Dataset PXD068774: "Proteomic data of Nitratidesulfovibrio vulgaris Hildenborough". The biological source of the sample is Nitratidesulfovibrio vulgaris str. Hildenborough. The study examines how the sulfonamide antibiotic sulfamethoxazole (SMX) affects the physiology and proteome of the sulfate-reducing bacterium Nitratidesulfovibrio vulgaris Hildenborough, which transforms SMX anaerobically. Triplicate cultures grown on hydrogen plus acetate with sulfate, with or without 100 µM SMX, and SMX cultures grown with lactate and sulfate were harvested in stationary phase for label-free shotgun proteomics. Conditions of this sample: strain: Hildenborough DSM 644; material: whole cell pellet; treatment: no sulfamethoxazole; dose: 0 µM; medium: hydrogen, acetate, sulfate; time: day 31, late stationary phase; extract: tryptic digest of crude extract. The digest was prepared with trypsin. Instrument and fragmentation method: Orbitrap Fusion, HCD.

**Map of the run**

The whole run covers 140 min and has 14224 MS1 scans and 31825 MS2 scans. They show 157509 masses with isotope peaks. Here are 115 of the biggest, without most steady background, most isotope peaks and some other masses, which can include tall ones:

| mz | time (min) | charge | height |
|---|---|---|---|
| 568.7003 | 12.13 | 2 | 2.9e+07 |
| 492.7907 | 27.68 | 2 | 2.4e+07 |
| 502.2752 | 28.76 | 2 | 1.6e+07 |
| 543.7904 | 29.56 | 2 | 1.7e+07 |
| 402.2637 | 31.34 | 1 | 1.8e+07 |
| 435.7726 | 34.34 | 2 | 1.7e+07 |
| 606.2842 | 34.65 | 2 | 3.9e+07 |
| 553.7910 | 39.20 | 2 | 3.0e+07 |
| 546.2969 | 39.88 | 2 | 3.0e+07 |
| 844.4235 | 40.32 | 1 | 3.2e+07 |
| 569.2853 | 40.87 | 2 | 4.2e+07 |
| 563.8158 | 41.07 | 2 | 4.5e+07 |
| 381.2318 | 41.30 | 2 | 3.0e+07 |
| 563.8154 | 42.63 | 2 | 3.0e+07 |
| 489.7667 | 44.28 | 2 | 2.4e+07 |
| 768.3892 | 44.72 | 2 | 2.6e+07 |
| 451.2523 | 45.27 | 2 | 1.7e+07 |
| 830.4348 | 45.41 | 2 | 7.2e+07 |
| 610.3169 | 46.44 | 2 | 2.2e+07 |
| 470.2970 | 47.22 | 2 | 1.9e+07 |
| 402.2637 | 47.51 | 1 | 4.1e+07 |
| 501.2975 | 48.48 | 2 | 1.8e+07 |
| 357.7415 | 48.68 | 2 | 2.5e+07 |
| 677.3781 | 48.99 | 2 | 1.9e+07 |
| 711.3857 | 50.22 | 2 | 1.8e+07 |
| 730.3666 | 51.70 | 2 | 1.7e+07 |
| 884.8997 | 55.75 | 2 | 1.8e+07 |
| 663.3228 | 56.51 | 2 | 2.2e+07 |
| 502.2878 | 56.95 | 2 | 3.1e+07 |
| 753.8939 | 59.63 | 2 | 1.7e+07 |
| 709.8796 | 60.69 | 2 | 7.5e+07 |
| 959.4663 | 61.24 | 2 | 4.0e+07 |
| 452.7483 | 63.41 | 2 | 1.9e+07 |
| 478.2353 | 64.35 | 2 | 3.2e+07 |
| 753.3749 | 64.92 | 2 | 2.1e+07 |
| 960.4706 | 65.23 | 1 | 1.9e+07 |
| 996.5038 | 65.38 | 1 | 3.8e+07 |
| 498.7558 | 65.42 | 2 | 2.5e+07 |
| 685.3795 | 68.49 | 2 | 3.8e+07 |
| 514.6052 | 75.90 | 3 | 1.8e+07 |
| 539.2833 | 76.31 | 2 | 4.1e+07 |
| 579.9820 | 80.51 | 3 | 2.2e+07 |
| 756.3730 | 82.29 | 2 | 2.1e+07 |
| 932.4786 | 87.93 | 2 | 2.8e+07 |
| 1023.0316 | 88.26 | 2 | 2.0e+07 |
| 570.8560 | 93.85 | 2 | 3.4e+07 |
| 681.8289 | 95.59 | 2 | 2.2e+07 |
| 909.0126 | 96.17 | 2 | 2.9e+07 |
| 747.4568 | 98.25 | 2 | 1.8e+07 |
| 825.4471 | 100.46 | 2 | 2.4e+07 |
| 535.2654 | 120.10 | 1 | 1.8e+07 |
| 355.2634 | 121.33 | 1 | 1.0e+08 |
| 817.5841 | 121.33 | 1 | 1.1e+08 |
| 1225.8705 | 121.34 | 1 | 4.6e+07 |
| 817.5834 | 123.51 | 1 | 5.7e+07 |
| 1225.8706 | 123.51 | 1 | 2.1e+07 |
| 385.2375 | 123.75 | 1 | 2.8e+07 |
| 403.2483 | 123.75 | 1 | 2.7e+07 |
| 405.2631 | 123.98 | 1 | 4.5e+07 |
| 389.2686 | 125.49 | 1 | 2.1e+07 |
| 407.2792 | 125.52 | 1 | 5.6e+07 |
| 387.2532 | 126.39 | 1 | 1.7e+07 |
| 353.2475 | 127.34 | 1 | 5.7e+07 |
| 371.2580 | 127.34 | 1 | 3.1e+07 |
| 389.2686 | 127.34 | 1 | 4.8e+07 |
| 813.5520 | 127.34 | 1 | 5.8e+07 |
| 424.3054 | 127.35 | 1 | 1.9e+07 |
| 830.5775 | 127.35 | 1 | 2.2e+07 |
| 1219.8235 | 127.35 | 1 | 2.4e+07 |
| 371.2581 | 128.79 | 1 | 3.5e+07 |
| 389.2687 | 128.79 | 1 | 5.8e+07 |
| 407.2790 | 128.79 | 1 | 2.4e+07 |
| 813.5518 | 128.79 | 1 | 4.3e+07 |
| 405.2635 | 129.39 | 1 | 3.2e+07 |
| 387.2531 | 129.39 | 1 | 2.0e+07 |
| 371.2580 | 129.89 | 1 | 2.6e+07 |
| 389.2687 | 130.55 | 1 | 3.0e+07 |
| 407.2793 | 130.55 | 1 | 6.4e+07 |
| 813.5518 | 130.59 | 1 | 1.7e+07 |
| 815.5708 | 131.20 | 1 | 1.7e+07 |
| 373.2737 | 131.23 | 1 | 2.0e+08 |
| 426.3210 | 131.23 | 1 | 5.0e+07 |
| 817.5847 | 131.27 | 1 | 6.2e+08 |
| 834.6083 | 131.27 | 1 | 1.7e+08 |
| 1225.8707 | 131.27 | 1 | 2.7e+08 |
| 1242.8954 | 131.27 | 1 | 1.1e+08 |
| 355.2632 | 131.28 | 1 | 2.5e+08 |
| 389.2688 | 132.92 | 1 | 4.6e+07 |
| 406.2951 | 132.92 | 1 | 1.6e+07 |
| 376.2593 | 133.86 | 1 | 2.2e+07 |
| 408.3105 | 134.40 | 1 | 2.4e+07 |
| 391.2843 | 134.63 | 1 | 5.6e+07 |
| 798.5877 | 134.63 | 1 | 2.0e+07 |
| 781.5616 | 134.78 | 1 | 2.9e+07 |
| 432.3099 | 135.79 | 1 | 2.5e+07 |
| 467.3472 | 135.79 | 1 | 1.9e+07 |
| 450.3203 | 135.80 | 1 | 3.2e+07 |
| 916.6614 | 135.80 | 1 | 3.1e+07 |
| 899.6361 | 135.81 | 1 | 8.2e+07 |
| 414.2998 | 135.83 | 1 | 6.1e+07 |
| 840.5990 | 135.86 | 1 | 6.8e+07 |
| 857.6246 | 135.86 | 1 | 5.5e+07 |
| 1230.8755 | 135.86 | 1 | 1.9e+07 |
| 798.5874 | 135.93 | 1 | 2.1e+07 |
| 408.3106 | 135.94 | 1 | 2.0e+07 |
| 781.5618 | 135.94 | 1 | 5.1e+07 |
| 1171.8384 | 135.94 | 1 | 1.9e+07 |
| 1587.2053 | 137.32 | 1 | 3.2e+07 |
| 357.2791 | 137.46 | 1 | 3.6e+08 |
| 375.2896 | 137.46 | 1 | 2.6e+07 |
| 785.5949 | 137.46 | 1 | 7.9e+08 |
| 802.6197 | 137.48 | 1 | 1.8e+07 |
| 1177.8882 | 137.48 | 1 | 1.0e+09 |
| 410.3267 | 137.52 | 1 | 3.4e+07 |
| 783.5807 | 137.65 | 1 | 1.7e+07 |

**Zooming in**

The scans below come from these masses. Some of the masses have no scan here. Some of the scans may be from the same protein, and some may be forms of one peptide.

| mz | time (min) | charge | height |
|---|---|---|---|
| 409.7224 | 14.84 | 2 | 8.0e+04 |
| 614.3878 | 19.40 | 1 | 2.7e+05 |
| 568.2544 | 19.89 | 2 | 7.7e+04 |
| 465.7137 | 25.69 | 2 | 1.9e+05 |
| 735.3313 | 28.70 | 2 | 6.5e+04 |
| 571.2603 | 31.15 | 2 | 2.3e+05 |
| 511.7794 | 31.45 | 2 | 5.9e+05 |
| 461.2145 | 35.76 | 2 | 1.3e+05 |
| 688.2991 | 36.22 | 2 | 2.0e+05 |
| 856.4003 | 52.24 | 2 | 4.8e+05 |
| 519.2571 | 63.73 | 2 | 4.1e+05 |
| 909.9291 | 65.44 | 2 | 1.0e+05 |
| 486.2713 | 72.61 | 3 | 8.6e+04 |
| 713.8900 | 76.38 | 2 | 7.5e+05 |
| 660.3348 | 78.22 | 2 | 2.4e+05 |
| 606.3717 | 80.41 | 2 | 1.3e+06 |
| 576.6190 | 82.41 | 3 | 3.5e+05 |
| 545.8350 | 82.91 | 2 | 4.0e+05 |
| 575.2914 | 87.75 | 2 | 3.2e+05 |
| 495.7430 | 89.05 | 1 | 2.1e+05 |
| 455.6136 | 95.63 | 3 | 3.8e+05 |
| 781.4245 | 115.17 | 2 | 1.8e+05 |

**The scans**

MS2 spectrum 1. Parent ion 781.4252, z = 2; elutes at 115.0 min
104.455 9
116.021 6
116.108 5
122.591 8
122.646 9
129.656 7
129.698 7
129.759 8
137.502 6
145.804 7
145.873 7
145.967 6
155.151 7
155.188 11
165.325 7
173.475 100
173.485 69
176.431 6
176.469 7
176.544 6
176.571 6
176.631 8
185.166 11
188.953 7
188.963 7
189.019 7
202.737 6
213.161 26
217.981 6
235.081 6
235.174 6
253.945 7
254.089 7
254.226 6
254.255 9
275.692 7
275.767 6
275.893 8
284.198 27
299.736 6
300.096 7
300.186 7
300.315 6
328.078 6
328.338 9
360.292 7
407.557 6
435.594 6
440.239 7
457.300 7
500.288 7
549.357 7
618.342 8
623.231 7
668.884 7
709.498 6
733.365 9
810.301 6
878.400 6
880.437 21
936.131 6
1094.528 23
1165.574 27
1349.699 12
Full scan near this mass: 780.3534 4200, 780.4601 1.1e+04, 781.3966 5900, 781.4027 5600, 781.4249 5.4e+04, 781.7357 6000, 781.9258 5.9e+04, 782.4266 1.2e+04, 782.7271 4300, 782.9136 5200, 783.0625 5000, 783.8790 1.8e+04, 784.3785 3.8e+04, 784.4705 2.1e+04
Leading candidate: IVALADVFDALVC(+57.02)R
Probability: 0.99
Identified fragments: b3 (284.198), y10 (1165.574), b2 (213.161), y9 (1094.528), y7 (880.437), y12 (1349.699), a2 (185.166), y6 (733.365), y5 (618.342)

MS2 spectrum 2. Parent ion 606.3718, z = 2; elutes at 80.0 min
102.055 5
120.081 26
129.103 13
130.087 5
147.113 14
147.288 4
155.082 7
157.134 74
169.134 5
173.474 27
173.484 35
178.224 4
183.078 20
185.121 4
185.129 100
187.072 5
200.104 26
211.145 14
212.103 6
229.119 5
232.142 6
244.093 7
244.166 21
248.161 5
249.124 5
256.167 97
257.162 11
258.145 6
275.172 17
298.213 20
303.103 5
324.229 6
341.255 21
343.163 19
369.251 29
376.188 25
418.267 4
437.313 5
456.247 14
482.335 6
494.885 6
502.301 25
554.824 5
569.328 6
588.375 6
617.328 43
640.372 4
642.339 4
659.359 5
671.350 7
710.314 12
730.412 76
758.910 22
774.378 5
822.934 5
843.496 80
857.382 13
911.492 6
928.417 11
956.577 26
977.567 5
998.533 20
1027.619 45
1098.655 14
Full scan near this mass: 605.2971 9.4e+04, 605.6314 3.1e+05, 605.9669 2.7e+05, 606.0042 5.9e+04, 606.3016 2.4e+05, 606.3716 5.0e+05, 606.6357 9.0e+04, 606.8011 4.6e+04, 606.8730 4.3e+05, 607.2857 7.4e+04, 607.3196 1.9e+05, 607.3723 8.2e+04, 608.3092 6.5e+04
Leading candidate: LAALLLDNIQK
Probability: 0.99
Identified fragments: b2 (185.129), b3 (256.167), y7 (843.496), y6 (730.412), a2 (157.134), y9 (1027.619), y5 (617.328), b4 (369.251), y8 (956.577), y4 (502.301), a4 (341.255), internal ALL (298.213), internal LDN (343.163), y2 (275.172), y10 (1098.655), internal LLDN (456.247), y1 (147.113), y1-18 (129.103), y2-18 (257.162), y2-17 (258.145), b5 (482.335), internal LD (229.119), y1-17 (130.087)

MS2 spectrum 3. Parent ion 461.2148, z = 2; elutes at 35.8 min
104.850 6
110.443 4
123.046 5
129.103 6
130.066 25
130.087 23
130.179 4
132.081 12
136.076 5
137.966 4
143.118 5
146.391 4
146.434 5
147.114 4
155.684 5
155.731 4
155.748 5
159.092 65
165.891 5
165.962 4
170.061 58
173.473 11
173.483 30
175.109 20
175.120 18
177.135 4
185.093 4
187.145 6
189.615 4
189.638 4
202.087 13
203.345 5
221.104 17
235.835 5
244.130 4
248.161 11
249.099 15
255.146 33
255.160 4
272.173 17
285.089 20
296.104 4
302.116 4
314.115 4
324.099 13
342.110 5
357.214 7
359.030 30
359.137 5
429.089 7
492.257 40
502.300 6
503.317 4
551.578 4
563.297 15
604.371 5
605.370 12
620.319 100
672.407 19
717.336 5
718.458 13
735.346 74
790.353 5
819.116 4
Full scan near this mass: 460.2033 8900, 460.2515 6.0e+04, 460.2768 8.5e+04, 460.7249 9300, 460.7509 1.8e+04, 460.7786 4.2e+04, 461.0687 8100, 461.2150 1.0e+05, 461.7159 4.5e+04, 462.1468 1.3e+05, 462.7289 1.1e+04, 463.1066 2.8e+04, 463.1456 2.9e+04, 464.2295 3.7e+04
Leading candidate: WDGAGYPR
Probability: 0.99
Identified fragments: y6 (620.319), y7 (735.346), immonium W (159.092), y4 (492.257), y2-17 (255.146), y1 (175.120), y2 (272.173), y5 (563.297), immonium Y (136.076), y7-18 (717.336), b3 (359.137), b2 (302.116)

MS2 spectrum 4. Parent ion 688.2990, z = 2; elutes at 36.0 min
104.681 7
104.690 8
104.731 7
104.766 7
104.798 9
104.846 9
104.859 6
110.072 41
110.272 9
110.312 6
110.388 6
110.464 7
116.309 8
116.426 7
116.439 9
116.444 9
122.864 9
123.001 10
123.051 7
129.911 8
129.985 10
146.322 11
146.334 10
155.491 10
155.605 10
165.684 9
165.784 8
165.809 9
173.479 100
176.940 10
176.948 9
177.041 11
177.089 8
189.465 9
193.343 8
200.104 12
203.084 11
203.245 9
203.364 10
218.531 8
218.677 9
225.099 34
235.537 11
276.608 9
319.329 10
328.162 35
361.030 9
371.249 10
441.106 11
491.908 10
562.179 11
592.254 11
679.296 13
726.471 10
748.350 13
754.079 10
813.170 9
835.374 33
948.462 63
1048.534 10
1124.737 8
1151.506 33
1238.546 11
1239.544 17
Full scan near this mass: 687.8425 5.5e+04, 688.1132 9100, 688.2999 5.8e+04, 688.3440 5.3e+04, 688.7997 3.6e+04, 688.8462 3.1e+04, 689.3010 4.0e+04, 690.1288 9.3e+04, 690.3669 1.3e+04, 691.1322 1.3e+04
Leading candidate: HSAC(+57.02)EALDDTTR
Probability: 0.60
Could also be: none of these (prob. 0.40)
Identified fragments: immonium H (110.072), b2 (225.099), y10 (1151.506), y11 isotope (1239.544), parent-18^2+ (679.296), y11 (1238.546)
Likely interfering peptide: AQQVISGVAEGC(+57.02)R, charge 2, m/z 687.84; its peaks: b2 (200.104), b3 (328.162), y5 (592.254), y8 (835.374), y9 (948.462)

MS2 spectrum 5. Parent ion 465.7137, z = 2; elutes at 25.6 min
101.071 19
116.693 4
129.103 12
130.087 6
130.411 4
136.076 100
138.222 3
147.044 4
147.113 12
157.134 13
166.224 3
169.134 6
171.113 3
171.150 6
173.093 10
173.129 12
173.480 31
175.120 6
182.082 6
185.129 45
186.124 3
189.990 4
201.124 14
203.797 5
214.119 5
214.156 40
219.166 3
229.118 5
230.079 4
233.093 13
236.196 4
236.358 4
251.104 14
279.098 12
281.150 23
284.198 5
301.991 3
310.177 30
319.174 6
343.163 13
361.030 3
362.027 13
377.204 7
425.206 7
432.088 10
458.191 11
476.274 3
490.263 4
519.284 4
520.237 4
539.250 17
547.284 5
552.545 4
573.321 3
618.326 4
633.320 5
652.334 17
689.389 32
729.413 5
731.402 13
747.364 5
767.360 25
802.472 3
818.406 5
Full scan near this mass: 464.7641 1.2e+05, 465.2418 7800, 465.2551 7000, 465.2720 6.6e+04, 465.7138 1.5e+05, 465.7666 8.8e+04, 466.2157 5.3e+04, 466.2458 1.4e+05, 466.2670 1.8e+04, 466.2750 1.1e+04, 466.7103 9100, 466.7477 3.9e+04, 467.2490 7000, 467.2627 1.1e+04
Leading candidate: YDINDYK
Probability: 0.95
Identified fragments: immonium Y (136.076), y2 (310.177), y6 (767.360), y4 (539.250), y5 (652.334), a2 (251.104), internal DIN (343.163), y1 (147.113), y1-18 (129.103), b2 (279.098), internal DIND (458.191), y3 (425.206), y1-17 (130.087)
Likely interfering peptide: IANLESER, charge 2, m/z 466.25; its peaks: y1 (175.120), b2 (185.129), y4 (520.237), y5 (633.320), y6 (747.364), y7 (818.406)

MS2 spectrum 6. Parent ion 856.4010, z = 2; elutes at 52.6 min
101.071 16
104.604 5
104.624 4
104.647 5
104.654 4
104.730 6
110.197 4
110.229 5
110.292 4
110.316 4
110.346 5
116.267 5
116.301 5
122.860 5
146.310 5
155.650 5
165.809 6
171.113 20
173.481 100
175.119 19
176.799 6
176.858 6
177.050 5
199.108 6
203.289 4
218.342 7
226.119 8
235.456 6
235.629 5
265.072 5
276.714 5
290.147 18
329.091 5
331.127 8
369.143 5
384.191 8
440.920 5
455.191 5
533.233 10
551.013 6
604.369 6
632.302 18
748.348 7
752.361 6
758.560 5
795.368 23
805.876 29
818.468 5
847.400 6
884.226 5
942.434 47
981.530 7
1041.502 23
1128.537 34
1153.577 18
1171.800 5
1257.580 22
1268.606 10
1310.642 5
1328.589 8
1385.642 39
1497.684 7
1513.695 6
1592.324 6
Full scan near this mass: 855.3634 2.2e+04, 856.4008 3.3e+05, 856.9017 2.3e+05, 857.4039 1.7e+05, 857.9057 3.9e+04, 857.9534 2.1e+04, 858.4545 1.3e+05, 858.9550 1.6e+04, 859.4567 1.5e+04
Leading candidate: TPQGAESVFYVQDDR
Probability: 0.99
Identified fragments: y7 (942.434), y12 (1385.642), y9 (1128.537), y14^2+ (805.876), y6 (795.368), y8 (1041.502), y10 (1257.580), a2 (171.113), y1 (175.119), y2 (290.147), y5 (632.302), immonium Q (101.071), y4 (533.233), internal PQ (226.119), b4 (384.191), y13-18^2+ (748.348), parent-18^2+ (847.400), b8-18 (752.361), y13 (1513.695), b2 (199.108)

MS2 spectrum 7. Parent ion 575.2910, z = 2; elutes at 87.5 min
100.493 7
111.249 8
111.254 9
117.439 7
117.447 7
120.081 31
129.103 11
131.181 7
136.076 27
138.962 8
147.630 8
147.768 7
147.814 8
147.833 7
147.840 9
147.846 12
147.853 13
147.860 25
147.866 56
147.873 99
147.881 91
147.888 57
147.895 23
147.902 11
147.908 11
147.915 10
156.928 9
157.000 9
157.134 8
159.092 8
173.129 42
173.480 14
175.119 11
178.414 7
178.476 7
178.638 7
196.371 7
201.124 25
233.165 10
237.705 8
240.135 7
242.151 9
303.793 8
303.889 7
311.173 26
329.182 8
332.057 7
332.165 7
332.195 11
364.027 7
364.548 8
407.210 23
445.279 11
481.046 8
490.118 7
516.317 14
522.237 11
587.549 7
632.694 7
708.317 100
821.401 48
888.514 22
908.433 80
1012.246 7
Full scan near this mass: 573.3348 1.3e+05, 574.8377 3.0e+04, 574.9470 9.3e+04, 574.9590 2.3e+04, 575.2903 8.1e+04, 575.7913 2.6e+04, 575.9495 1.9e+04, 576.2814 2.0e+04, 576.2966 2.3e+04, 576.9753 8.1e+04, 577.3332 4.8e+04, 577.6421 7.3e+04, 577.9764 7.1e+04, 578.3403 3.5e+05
Leading candidate: GALSIWDTMR
Probability: 0.99
Identified fragments: y5 (708.317), y7 (908.433), y6 (821.401), b4-18 (311.173), y3 (407.210), y4 (522.237), y1 (175.119), b3 (242.151), immonium W (159.092), b4 (329.182)

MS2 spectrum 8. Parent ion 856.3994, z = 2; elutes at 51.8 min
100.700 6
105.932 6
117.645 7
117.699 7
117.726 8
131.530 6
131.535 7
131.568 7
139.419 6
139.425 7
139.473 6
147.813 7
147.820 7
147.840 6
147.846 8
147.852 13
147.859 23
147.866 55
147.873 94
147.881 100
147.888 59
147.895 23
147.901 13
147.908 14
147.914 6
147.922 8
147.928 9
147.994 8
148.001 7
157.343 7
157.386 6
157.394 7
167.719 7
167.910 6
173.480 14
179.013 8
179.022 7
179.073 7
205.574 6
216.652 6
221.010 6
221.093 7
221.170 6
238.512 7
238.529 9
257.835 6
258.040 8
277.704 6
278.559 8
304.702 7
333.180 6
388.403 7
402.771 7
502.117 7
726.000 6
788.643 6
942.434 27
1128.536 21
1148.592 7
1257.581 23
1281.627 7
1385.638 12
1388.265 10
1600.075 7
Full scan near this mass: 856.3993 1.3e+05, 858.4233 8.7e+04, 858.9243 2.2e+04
Same precursor as scan 6. Recurring here: that scan's y7, y9, y10 and y12.
Leading candidate: TPQGAESVFYVQDDR
Probability: 0.90
Identified fragments: y7 (942.434), y10 (1257.581), y9 (1128.536), y12 (1385.638)

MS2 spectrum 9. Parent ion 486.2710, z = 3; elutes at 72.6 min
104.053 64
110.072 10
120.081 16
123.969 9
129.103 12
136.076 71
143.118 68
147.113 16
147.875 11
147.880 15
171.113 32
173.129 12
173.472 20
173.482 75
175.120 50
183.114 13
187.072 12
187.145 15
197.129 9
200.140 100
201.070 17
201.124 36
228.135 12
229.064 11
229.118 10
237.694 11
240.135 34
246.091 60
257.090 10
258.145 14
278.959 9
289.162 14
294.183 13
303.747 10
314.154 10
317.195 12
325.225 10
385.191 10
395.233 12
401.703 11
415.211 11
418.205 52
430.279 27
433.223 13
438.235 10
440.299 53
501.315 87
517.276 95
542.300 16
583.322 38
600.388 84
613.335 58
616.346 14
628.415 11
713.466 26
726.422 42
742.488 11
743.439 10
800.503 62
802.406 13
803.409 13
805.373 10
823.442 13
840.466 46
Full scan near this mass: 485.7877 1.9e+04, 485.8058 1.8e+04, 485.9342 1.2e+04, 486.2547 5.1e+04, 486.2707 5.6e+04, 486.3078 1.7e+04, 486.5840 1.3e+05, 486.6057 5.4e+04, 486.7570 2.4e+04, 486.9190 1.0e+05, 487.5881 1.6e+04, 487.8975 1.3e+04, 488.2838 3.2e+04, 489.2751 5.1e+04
Leading candidate: EVVLTLGEVVENR
Probability: 0.99
Identified fragments: y4 (517.276), y3 (418.205), y1 (175.120), a2 (201.124), y2 (289.162), y5 (616.346), y7 isotope (803.409), y7 (802.406), b8-18 (823.442), y7^2+ (401.703), b2 (229.118)
Likely interfering peptide: GLSLVALAAR, charge 2, m/z 485.81; its peaks: b2 (171.113), b3 (258.145), y3 (317.195), y4 (430.279), y5 (501.315), y6 (600.388), y7 (713.466), y8 (800.503)

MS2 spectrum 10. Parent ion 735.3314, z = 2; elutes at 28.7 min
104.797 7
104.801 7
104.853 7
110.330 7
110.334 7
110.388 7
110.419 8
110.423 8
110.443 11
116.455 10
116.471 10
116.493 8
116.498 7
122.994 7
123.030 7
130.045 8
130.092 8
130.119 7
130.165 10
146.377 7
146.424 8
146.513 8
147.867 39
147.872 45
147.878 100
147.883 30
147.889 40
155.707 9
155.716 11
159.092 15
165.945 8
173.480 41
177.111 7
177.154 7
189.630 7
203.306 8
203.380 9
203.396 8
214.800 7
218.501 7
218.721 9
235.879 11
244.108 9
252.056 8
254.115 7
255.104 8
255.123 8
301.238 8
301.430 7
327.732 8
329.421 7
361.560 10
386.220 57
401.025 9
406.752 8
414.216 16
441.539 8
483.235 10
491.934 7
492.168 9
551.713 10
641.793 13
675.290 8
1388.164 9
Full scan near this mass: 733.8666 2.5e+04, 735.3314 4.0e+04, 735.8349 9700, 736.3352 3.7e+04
Leading candidate: no peptide assigned

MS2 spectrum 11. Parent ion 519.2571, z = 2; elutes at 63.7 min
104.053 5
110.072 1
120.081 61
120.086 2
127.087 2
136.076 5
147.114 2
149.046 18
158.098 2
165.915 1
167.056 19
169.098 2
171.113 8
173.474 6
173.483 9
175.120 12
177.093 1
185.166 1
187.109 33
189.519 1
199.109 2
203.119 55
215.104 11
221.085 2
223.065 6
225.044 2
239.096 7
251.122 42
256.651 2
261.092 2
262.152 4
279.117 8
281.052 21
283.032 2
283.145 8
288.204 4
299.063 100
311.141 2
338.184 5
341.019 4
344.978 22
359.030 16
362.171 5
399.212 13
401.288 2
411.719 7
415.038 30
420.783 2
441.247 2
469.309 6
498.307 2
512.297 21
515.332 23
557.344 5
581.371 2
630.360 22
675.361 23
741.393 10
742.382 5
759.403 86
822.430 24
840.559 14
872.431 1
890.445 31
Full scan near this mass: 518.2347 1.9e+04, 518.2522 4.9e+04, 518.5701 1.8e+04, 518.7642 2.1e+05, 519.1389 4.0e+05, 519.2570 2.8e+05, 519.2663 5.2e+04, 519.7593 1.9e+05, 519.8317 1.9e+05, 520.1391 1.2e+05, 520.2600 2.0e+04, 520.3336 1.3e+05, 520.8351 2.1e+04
Leading candidate: FMEDNLLR
Probability: 0.99
Identified fragments: y6 (759.403), immonium F (120.081), a2 (251.122), y7 (890.445), y4 (515.332), y5 (630.360), y1 (175.120), y6-18 (741.393), b2 (279.117), immonium M (104.053), y6-17 (742.382), y2 (288.204), y3 (401.288), y4-17 (498.307), y7-18 (872.431)

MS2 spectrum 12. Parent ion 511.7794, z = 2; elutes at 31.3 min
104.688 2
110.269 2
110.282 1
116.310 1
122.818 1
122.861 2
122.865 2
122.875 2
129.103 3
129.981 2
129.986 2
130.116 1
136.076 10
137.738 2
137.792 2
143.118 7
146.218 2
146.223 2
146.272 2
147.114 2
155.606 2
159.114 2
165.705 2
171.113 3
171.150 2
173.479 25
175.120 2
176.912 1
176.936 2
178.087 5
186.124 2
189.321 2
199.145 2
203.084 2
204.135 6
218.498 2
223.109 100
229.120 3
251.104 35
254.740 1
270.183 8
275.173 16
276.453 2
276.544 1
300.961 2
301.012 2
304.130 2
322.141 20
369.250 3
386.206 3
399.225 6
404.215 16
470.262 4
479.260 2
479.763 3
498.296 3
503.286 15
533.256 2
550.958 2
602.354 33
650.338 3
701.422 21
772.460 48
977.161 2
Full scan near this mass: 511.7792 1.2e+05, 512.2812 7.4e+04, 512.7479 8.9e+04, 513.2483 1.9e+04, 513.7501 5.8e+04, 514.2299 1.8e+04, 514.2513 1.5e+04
Leading candidate: SYAVVVEAGK
Probability: 0.99
Identified fragments: a2 (223.109), y8 (772.460), b2 (251.104), y6 (602.354), y7 (701.422), b3 (322.141), y3 (275.173), y4 (404.215), y5 (503.286), immonium Y (136.076), internal AVV (270.183), internal AV-28 (143.118), internal VVEA (399.225), y2 (204.135), y4-18 (386.206), internal AV (171.113), internal VE (229.120), internal AVVV (369.250), y1-18 (129.103), y1 (147.114), internal VV (199.145), internal VV-28 (171.150), y2-18 (186.124), b3-18 (304.130)

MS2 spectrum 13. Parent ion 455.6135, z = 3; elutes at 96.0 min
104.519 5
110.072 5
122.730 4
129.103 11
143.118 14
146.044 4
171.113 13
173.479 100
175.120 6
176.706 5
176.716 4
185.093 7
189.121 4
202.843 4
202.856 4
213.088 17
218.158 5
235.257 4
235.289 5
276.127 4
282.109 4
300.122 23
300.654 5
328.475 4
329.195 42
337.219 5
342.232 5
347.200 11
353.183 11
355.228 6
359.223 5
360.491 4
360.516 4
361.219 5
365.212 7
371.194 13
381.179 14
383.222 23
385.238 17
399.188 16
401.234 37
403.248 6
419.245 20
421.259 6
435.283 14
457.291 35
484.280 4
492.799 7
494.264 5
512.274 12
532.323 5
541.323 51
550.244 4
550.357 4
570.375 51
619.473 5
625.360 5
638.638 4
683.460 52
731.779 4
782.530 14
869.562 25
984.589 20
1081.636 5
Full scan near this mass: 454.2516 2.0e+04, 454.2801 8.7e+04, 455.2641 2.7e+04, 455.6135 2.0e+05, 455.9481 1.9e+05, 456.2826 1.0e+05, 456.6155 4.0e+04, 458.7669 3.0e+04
Leading candidate: IGIPDSVLLKPGR
Probability: 0.99
Identified fragments: y6 (683.460), y10^2+ (541.323), y5 (570.375), y3 (329.195), y4 (457.291), y8 (869.562), internal PDS (300.122), y9 (984.589), internal PD (213.088), internal PDSV (399.188), a2 (143.118), y8^2+ (435.283), y7 (782.530), b2 (171.113), internal PDSVL (512.274), internal PD-28 (185.093), y9^2+ (492.799), y1 (175.120), y10^3+ (361.219), y10 (1081.636), y6^2+ (342.232), y10-18^2+ (532.323), internal PDSVLL (625.360), internal PDS-18 (282.109), y9-17^2+ (484.280)

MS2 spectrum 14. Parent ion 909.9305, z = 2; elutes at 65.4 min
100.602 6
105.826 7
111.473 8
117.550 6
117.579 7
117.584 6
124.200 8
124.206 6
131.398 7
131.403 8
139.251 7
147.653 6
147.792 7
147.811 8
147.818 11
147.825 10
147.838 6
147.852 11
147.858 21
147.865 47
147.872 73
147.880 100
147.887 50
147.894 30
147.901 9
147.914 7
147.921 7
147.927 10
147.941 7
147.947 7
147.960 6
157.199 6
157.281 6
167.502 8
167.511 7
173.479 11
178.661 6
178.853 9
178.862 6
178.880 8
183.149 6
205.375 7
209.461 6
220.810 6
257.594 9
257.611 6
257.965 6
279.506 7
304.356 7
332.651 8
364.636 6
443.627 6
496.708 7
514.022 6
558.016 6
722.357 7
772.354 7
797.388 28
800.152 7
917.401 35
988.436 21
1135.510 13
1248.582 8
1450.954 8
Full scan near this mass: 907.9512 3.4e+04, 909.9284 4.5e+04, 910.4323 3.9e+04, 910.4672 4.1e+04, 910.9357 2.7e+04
Leading candidate: VNDELLFAPEGADSEGR
Probability: 0.90
Identified fragments: y9 (917.401), y10 (988.436), y11 (1135.510), y12 (1248.582)

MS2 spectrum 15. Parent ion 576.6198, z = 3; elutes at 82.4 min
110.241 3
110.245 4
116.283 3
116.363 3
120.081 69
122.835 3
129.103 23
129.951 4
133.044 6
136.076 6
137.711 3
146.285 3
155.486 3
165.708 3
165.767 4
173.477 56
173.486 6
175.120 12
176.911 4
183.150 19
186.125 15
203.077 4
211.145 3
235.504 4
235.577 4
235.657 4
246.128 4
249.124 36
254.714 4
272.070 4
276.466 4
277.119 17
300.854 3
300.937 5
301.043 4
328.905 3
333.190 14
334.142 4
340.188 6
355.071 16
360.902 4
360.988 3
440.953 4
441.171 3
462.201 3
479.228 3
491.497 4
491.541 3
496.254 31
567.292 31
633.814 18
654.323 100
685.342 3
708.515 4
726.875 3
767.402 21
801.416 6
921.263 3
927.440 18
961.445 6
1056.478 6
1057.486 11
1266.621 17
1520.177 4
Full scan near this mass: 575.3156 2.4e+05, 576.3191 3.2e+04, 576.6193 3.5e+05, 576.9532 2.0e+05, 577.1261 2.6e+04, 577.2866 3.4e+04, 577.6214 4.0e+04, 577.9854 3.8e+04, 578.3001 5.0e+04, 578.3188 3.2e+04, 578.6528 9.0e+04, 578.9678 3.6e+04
Leading candidate: FEGKPIEC(+57.02)LSAYSAR
Probability: 0.99
Identified fragments: y6 (654.323), immonium F (120.081), a2 (249.124), y4 (496.254), y5 (567.292), y7 (767.402), internal PI-28 (183.150), y8 (927.440), y11^2+ (633.814), b2 (277.119), y11 (1266.621), internal GK (186.125), y3 (333.190), y1 (175.120), immonium C(cam) (133.044), b7 (801.416), immonium Y (136.076), y9 (1056.478), internal PIE (340.188), b8 (961.445), b3 (334.142), internal PI (211.145), y4-17 (479.228)

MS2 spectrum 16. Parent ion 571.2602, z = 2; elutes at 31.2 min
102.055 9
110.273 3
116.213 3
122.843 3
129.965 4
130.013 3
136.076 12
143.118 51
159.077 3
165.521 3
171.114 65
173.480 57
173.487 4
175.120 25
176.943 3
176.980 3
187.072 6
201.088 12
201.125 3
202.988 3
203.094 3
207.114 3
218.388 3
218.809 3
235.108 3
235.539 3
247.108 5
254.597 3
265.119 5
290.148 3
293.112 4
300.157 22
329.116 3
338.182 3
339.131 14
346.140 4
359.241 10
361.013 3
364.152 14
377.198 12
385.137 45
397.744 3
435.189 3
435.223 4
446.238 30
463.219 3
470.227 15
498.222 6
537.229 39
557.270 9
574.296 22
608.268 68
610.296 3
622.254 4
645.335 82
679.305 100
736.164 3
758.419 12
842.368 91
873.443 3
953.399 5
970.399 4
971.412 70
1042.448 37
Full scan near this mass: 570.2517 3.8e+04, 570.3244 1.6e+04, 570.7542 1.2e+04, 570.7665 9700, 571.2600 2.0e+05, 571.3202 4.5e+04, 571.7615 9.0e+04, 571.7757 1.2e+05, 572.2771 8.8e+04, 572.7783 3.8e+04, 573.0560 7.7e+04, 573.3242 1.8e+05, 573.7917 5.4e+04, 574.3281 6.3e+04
Leading candidate: VAEYAAC(+57.02)MAR
Probability: 0.99
Identified fragments: y6 (679.305), y7 (842.368), y8 (971.412), y5 (608.268), b2 (171.114), a2 (143.118), y4 (537.229), y9 (1042.448), y1 (175.120), b3 (300.157), internal AEY (364.152), y3 (377.198), immonium Y (136.076), internal AE (201.088), immonium E (102.055), internal EY-28 (265.119), y8-18 (953.399), internal EY (293.112), internal AEY-18 (346.140), a4 (435.223), internal YA-28 (207.114), internal AEYA (435.189), internal YA (235.108), b4 (463.219)

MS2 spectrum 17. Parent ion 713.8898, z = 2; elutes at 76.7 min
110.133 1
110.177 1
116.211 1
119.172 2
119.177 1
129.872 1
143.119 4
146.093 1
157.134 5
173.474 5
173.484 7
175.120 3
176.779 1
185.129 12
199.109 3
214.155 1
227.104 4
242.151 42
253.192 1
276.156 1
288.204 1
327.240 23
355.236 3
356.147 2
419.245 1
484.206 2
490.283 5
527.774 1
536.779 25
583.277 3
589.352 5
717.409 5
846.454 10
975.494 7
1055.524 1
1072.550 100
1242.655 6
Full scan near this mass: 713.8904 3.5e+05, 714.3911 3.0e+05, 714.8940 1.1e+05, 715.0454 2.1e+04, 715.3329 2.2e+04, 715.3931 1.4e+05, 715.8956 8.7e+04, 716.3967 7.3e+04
Leading candidate: LAGLPEEQVAMLR
Probability: 0.99
Identified fragments: y9 (1072.550), b3 (242.151), y9^2+ (536.779), a4 (327.240), b2 (185.129), y7 (846.454), y8 (975.494), y11 (1242.655), y4 (490.283), a2 (157.134), y6 (717.409), y5 (589.352), internal PE (227.104), y1 (175.120), b4 (355.236), internal PE-28 (199.109), internal PEEQV (583.277), internal PEE (356.147), internal PEEQ (484.206), y3 (419.245), y9-18^2+ (527.774), y9-17 (1055.524), y2 (288.204), a3 (214.155)

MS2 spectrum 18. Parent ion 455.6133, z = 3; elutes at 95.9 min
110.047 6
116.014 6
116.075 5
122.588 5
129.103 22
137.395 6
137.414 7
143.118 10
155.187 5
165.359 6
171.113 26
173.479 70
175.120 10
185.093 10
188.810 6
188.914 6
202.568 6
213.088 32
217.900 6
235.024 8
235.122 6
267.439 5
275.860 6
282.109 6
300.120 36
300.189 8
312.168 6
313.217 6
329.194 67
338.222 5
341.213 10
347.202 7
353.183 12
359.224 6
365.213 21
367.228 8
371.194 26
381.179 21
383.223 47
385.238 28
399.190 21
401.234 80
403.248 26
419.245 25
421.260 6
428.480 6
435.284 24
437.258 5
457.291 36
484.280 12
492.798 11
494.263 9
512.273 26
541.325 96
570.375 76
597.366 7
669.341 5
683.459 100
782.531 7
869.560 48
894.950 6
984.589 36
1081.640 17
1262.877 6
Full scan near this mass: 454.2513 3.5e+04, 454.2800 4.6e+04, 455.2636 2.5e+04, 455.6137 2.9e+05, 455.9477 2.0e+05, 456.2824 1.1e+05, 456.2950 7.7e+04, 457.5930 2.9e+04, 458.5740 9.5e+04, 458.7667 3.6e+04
The same precursor as scan 13 and at about the same time. Recurring here: scan 13's y6, y7, y8, y8^2+, y9, y9^2+, y10 and y10^2+.
Leading candidate: IGIPDSVLLKPGR
Probability: 0.99
Identified fragments: y6 (683.459), y10^2+ (541.325), y5 (570.375), y3 (329.194), y8 (869.560), y4 (457.291), internal PDS (300.120), y9 (984.589), internal PD (213.088), internal PDSVL (512.273), b2 (171.113), y8^2+ (435.284), internal PDSV (399.190), y10 (1081.640), y9-17^2+ (484.280), y9^2+ (492.798), y1 (175.120), a2 (143.118), internal PD-28 (185.093), y7 (782.531), internal PDS-18 (282.109), y3-17 (312.168)

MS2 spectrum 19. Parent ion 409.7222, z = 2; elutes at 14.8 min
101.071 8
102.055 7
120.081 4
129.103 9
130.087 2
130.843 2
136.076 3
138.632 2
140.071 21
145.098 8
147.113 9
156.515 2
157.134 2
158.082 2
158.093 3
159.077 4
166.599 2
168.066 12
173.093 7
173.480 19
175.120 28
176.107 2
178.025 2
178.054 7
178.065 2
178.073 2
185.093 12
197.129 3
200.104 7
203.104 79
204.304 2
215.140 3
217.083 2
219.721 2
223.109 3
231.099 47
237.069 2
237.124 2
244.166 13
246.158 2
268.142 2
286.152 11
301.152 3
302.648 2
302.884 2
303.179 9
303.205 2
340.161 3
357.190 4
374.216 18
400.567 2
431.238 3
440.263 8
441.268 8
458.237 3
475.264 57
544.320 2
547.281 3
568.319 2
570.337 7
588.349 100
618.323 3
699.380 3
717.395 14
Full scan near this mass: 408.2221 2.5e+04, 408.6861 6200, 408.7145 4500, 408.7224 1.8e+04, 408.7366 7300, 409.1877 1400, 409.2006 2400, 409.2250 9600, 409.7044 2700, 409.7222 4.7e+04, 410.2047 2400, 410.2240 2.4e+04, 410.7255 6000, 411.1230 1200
Leading candidate: TELTAQR
Probability: 0.99
Identified fragments: y5 (588.349), a2 (203.104), y4 (475.264), b2 (231.099), y1 (175.120), y3 (374.216), y6 (717.395), y2-17 (286.152), y2 (303.179), immonium Q (101.071), internal TA-28 (145.098), y5-18 (570.337), internal TA (173.093), internal AQ (200.104), immonium E (102.055), y3-17 (357.190), internal LT-18 (197.129), y1-17 (158.093), internal LT (215.140), y4-17 (458.237), y6-18 (699.380), internal TAQ (301.152)

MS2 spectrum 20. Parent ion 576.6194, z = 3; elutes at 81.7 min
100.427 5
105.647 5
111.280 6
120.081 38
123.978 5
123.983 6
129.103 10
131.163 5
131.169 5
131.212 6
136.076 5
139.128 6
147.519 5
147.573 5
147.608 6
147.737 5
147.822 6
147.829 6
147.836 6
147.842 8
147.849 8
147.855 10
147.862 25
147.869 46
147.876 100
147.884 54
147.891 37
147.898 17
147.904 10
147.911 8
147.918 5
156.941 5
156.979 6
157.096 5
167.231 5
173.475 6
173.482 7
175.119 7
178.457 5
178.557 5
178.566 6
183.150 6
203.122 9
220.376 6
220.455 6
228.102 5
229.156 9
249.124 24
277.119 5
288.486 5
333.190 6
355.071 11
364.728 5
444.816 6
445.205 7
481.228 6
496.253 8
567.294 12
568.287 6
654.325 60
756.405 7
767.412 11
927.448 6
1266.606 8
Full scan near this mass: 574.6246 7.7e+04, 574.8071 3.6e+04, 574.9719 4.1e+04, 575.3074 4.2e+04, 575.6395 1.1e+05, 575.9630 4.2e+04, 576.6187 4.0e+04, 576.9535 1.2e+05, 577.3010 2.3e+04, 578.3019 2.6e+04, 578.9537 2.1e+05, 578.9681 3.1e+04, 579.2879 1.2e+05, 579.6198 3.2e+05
Same precursor as scan 15. The peaks in common include that scan's y1, y3, y4, y5, y6, y7, y8 and y11.
Leading candidate: FEGKPIEC(+57.02)LSAYSAR
Probability: 0.99
Identified fragments: y6 (654.325), immonium F (120.081), a2 (249.124), y5 (567.294), y7 (767.412), y4 (496.253), y11 (1266.606), y1 (175.119), b4-17 (445.205), y3 (333.190), b8^2+ (481.228), y8 (927.448), b2 (277.119), immonium Y (136.076)

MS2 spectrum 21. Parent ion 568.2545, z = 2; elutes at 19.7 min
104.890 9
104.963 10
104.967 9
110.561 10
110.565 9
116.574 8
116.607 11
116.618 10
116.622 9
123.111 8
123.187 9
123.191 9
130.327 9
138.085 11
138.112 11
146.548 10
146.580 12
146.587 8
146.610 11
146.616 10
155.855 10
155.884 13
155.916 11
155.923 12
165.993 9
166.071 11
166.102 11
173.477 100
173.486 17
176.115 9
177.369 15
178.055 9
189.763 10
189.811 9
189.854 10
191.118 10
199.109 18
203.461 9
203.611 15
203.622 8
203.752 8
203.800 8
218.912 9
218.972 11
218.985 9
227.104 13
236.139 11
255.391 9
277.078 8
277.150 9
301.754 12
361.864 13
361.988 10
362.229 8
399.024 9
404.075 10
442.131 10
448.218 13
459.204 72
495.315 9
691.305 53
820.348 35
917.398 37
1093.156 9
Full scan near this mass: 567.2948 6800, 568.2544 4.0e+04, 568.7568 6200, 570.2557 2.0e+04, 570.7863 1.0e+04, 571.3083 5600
Leading candidate: FAPEGADSEGR
Probability: 0.85
Could also be: none of these (prob. 0.15)
Identified fragments: y9^2+ (459.204), y7 (691.305), y9 (917.398), y8 (820.348), y4 (448.218), a2 (191.118)

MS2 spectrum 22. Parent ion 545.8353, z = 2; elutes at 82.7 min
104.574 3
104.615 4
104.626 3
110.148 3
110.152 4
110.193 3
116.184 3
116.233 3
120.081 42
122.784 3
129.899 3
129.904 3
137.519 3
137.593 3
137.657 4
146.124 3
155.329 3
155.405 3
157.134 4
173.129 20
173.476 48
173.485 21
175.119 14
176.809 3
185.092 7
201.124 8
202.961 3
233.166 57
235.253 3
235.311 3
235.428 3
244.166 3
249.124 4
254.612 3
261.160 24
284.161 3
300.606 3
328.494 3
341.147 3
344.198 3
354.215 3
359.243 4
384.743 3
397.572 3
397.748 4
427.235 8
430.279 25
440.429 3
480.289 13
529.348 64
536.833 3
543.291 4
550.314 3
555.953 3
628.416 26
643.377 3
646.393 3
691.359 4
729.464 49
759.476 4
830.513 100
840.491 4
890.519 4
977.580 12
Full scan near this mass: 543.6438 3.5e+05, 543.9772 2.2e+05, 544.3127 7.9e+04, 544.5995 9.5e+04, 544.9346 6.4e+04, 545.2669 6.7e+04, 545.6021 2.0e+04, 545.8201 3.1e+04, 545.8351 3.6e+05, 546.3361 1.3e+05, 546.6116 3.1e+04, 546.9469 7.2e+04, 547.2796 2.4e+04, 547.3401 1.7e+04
Leading candidate: LFTTVVAALR
Probability: 0.99
Identified fragments: y8 (830.513), y5 (529.348), a2 (233.166), y7 (729.464), immonium F (120.081), y6 (628.416), y4 (430.279), b2 (261.160), internal TV-28 (173.129), y1 (175.119), y9-18^2+ (480.289), y9 (977.580), internal TV (201.124), internal FT (249.124), y3 (359.243), b6-18 (643.377), b3-18 (344.198), parent-18^2+ (536.833)

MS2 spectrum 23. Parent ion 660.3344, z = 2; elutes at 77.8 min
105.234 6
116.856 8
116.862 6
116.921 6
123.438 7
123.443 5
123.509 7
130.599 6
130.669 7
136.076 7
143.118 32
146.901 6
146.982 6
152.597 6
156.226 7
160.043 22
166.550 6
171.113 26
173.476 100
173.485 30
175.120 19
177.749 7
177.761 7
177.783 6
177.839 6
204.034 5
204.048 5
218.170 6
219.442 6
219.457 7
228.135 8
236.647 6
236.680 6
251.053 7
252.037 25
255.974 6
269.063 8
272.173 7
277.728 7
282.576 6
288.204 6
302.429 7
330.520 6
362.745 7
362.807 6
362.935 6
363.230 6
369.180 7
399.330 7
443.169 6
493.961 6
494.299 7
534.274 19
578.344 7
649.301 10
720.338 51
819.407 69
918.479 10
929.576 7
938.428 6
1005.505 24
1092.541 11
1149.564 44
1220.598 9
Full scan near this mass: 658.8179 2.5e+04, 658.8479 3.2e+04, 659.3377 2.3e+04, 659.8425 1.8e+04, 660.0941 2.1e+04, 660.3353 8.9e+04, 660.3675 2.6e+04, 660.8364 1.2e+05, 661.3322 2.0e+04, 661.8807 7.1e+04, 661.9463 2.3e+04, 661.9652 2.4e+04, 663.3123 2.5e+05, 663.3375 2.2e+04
Leading candidate: VAGSSVVADLMDR
Probability: 0.99
Identified fragments: y7 (819.407), y6 (720.338), y11 (1149.564), a2 (143.118), b2 (171.113), y9 (1005.505), y1 (175.120), y4 (534.274), y10 (1092.541), y8 (918.479), y5 (649.301), y12 (1220.598), b3 (228.135)

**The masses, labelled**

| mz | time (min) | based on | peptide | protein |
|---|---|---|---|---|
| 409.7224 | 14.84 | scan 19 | TELTAQR | Response regulator (Q72E57) |
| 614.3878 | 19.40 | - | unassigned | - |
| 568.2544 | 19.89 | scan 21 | FAPEGADSEGR | Response regulator (Q72E57) |
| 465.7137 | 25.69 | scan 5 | YDINDYK | Response regulator (Q72E57) |
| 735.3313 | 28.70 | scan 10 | unassigned | - |
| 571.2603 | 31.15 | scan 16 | VAEYAAC(+57.02)MAR | Response regulator (Q72E57) |
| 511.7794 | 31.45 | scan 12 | SYAVVVEAGK | CBS domain protein (Q728T6) |
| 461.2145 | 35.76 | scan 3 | WDGAGYPR | Response regulator (Q72E57) |
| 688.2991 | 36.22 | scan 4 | HSAC(+57.02)EALDDTTR (uncertain) | Response regulator (Q72E57), if the peptide is right |
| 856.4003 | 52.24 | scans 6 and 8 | TPQGAESVFYVQDDR | Response regulator (Q72E57) |
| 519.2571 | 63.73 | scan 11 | FMEDNLLR | CBS domain protein (Q728T6) |
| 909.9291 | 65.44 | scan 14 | VNDELLFAPEGADSEGR | Response regulator (Q72E57) |
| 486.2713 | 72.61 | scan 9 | EVVLTLGEVVENR | Response regulator (Q72E57) |
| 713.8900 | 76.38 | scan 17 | LAGLPEEQVAMLR | Response regulator (Q72E57) |
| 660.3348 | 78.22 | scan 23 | VAGSSVVADLMDR | CBS domain protein (Q728T6) |
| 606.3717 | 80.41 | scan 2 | LAALLLDNIQK | Response regulator (Q72E57) |
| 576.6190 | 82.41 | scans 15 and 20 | FEGKPIEC(+57.02)LSAYSAR | Response regulator (Q72E57) |
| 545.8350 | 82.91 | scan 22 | LFTTVVAALR | Response regulator (Q72E57) |
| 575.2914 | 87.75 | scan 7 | GALSIWDTMR | CBS domain protein (Q728T6) |
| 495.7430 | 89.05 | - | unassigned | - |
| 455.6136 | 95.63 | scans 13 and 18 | IGIPDSVLLKPGR | Response regulator (Q72E57) |
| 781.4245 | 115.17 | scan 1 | IVALADVFDALVC(+57.02)R | Response regulator (Q72E57) |

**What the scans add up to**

- Scans 1, 2, 3, 5, 6, 8, 9, 13, 14, 15, 16, 17, 18, 19, 20, 21 and 22: 14 peptides of Response regulator (DVU_0722, Q72E57). These scans cover residues 2-18, 50-64, 128-134, 137-153, 274-288, 324-336, 347-369, 380-392, 434-441, 454-467 and 495-505 of its 518 residues. Scan 4 may belong here too.
- Scans 7, 11, 12 and 23: 4 peptides of CBS domain protein (DVU_2516, Q728T6). These scans cover residues 55-72, 94-106 and 130-139 of its 161 residues.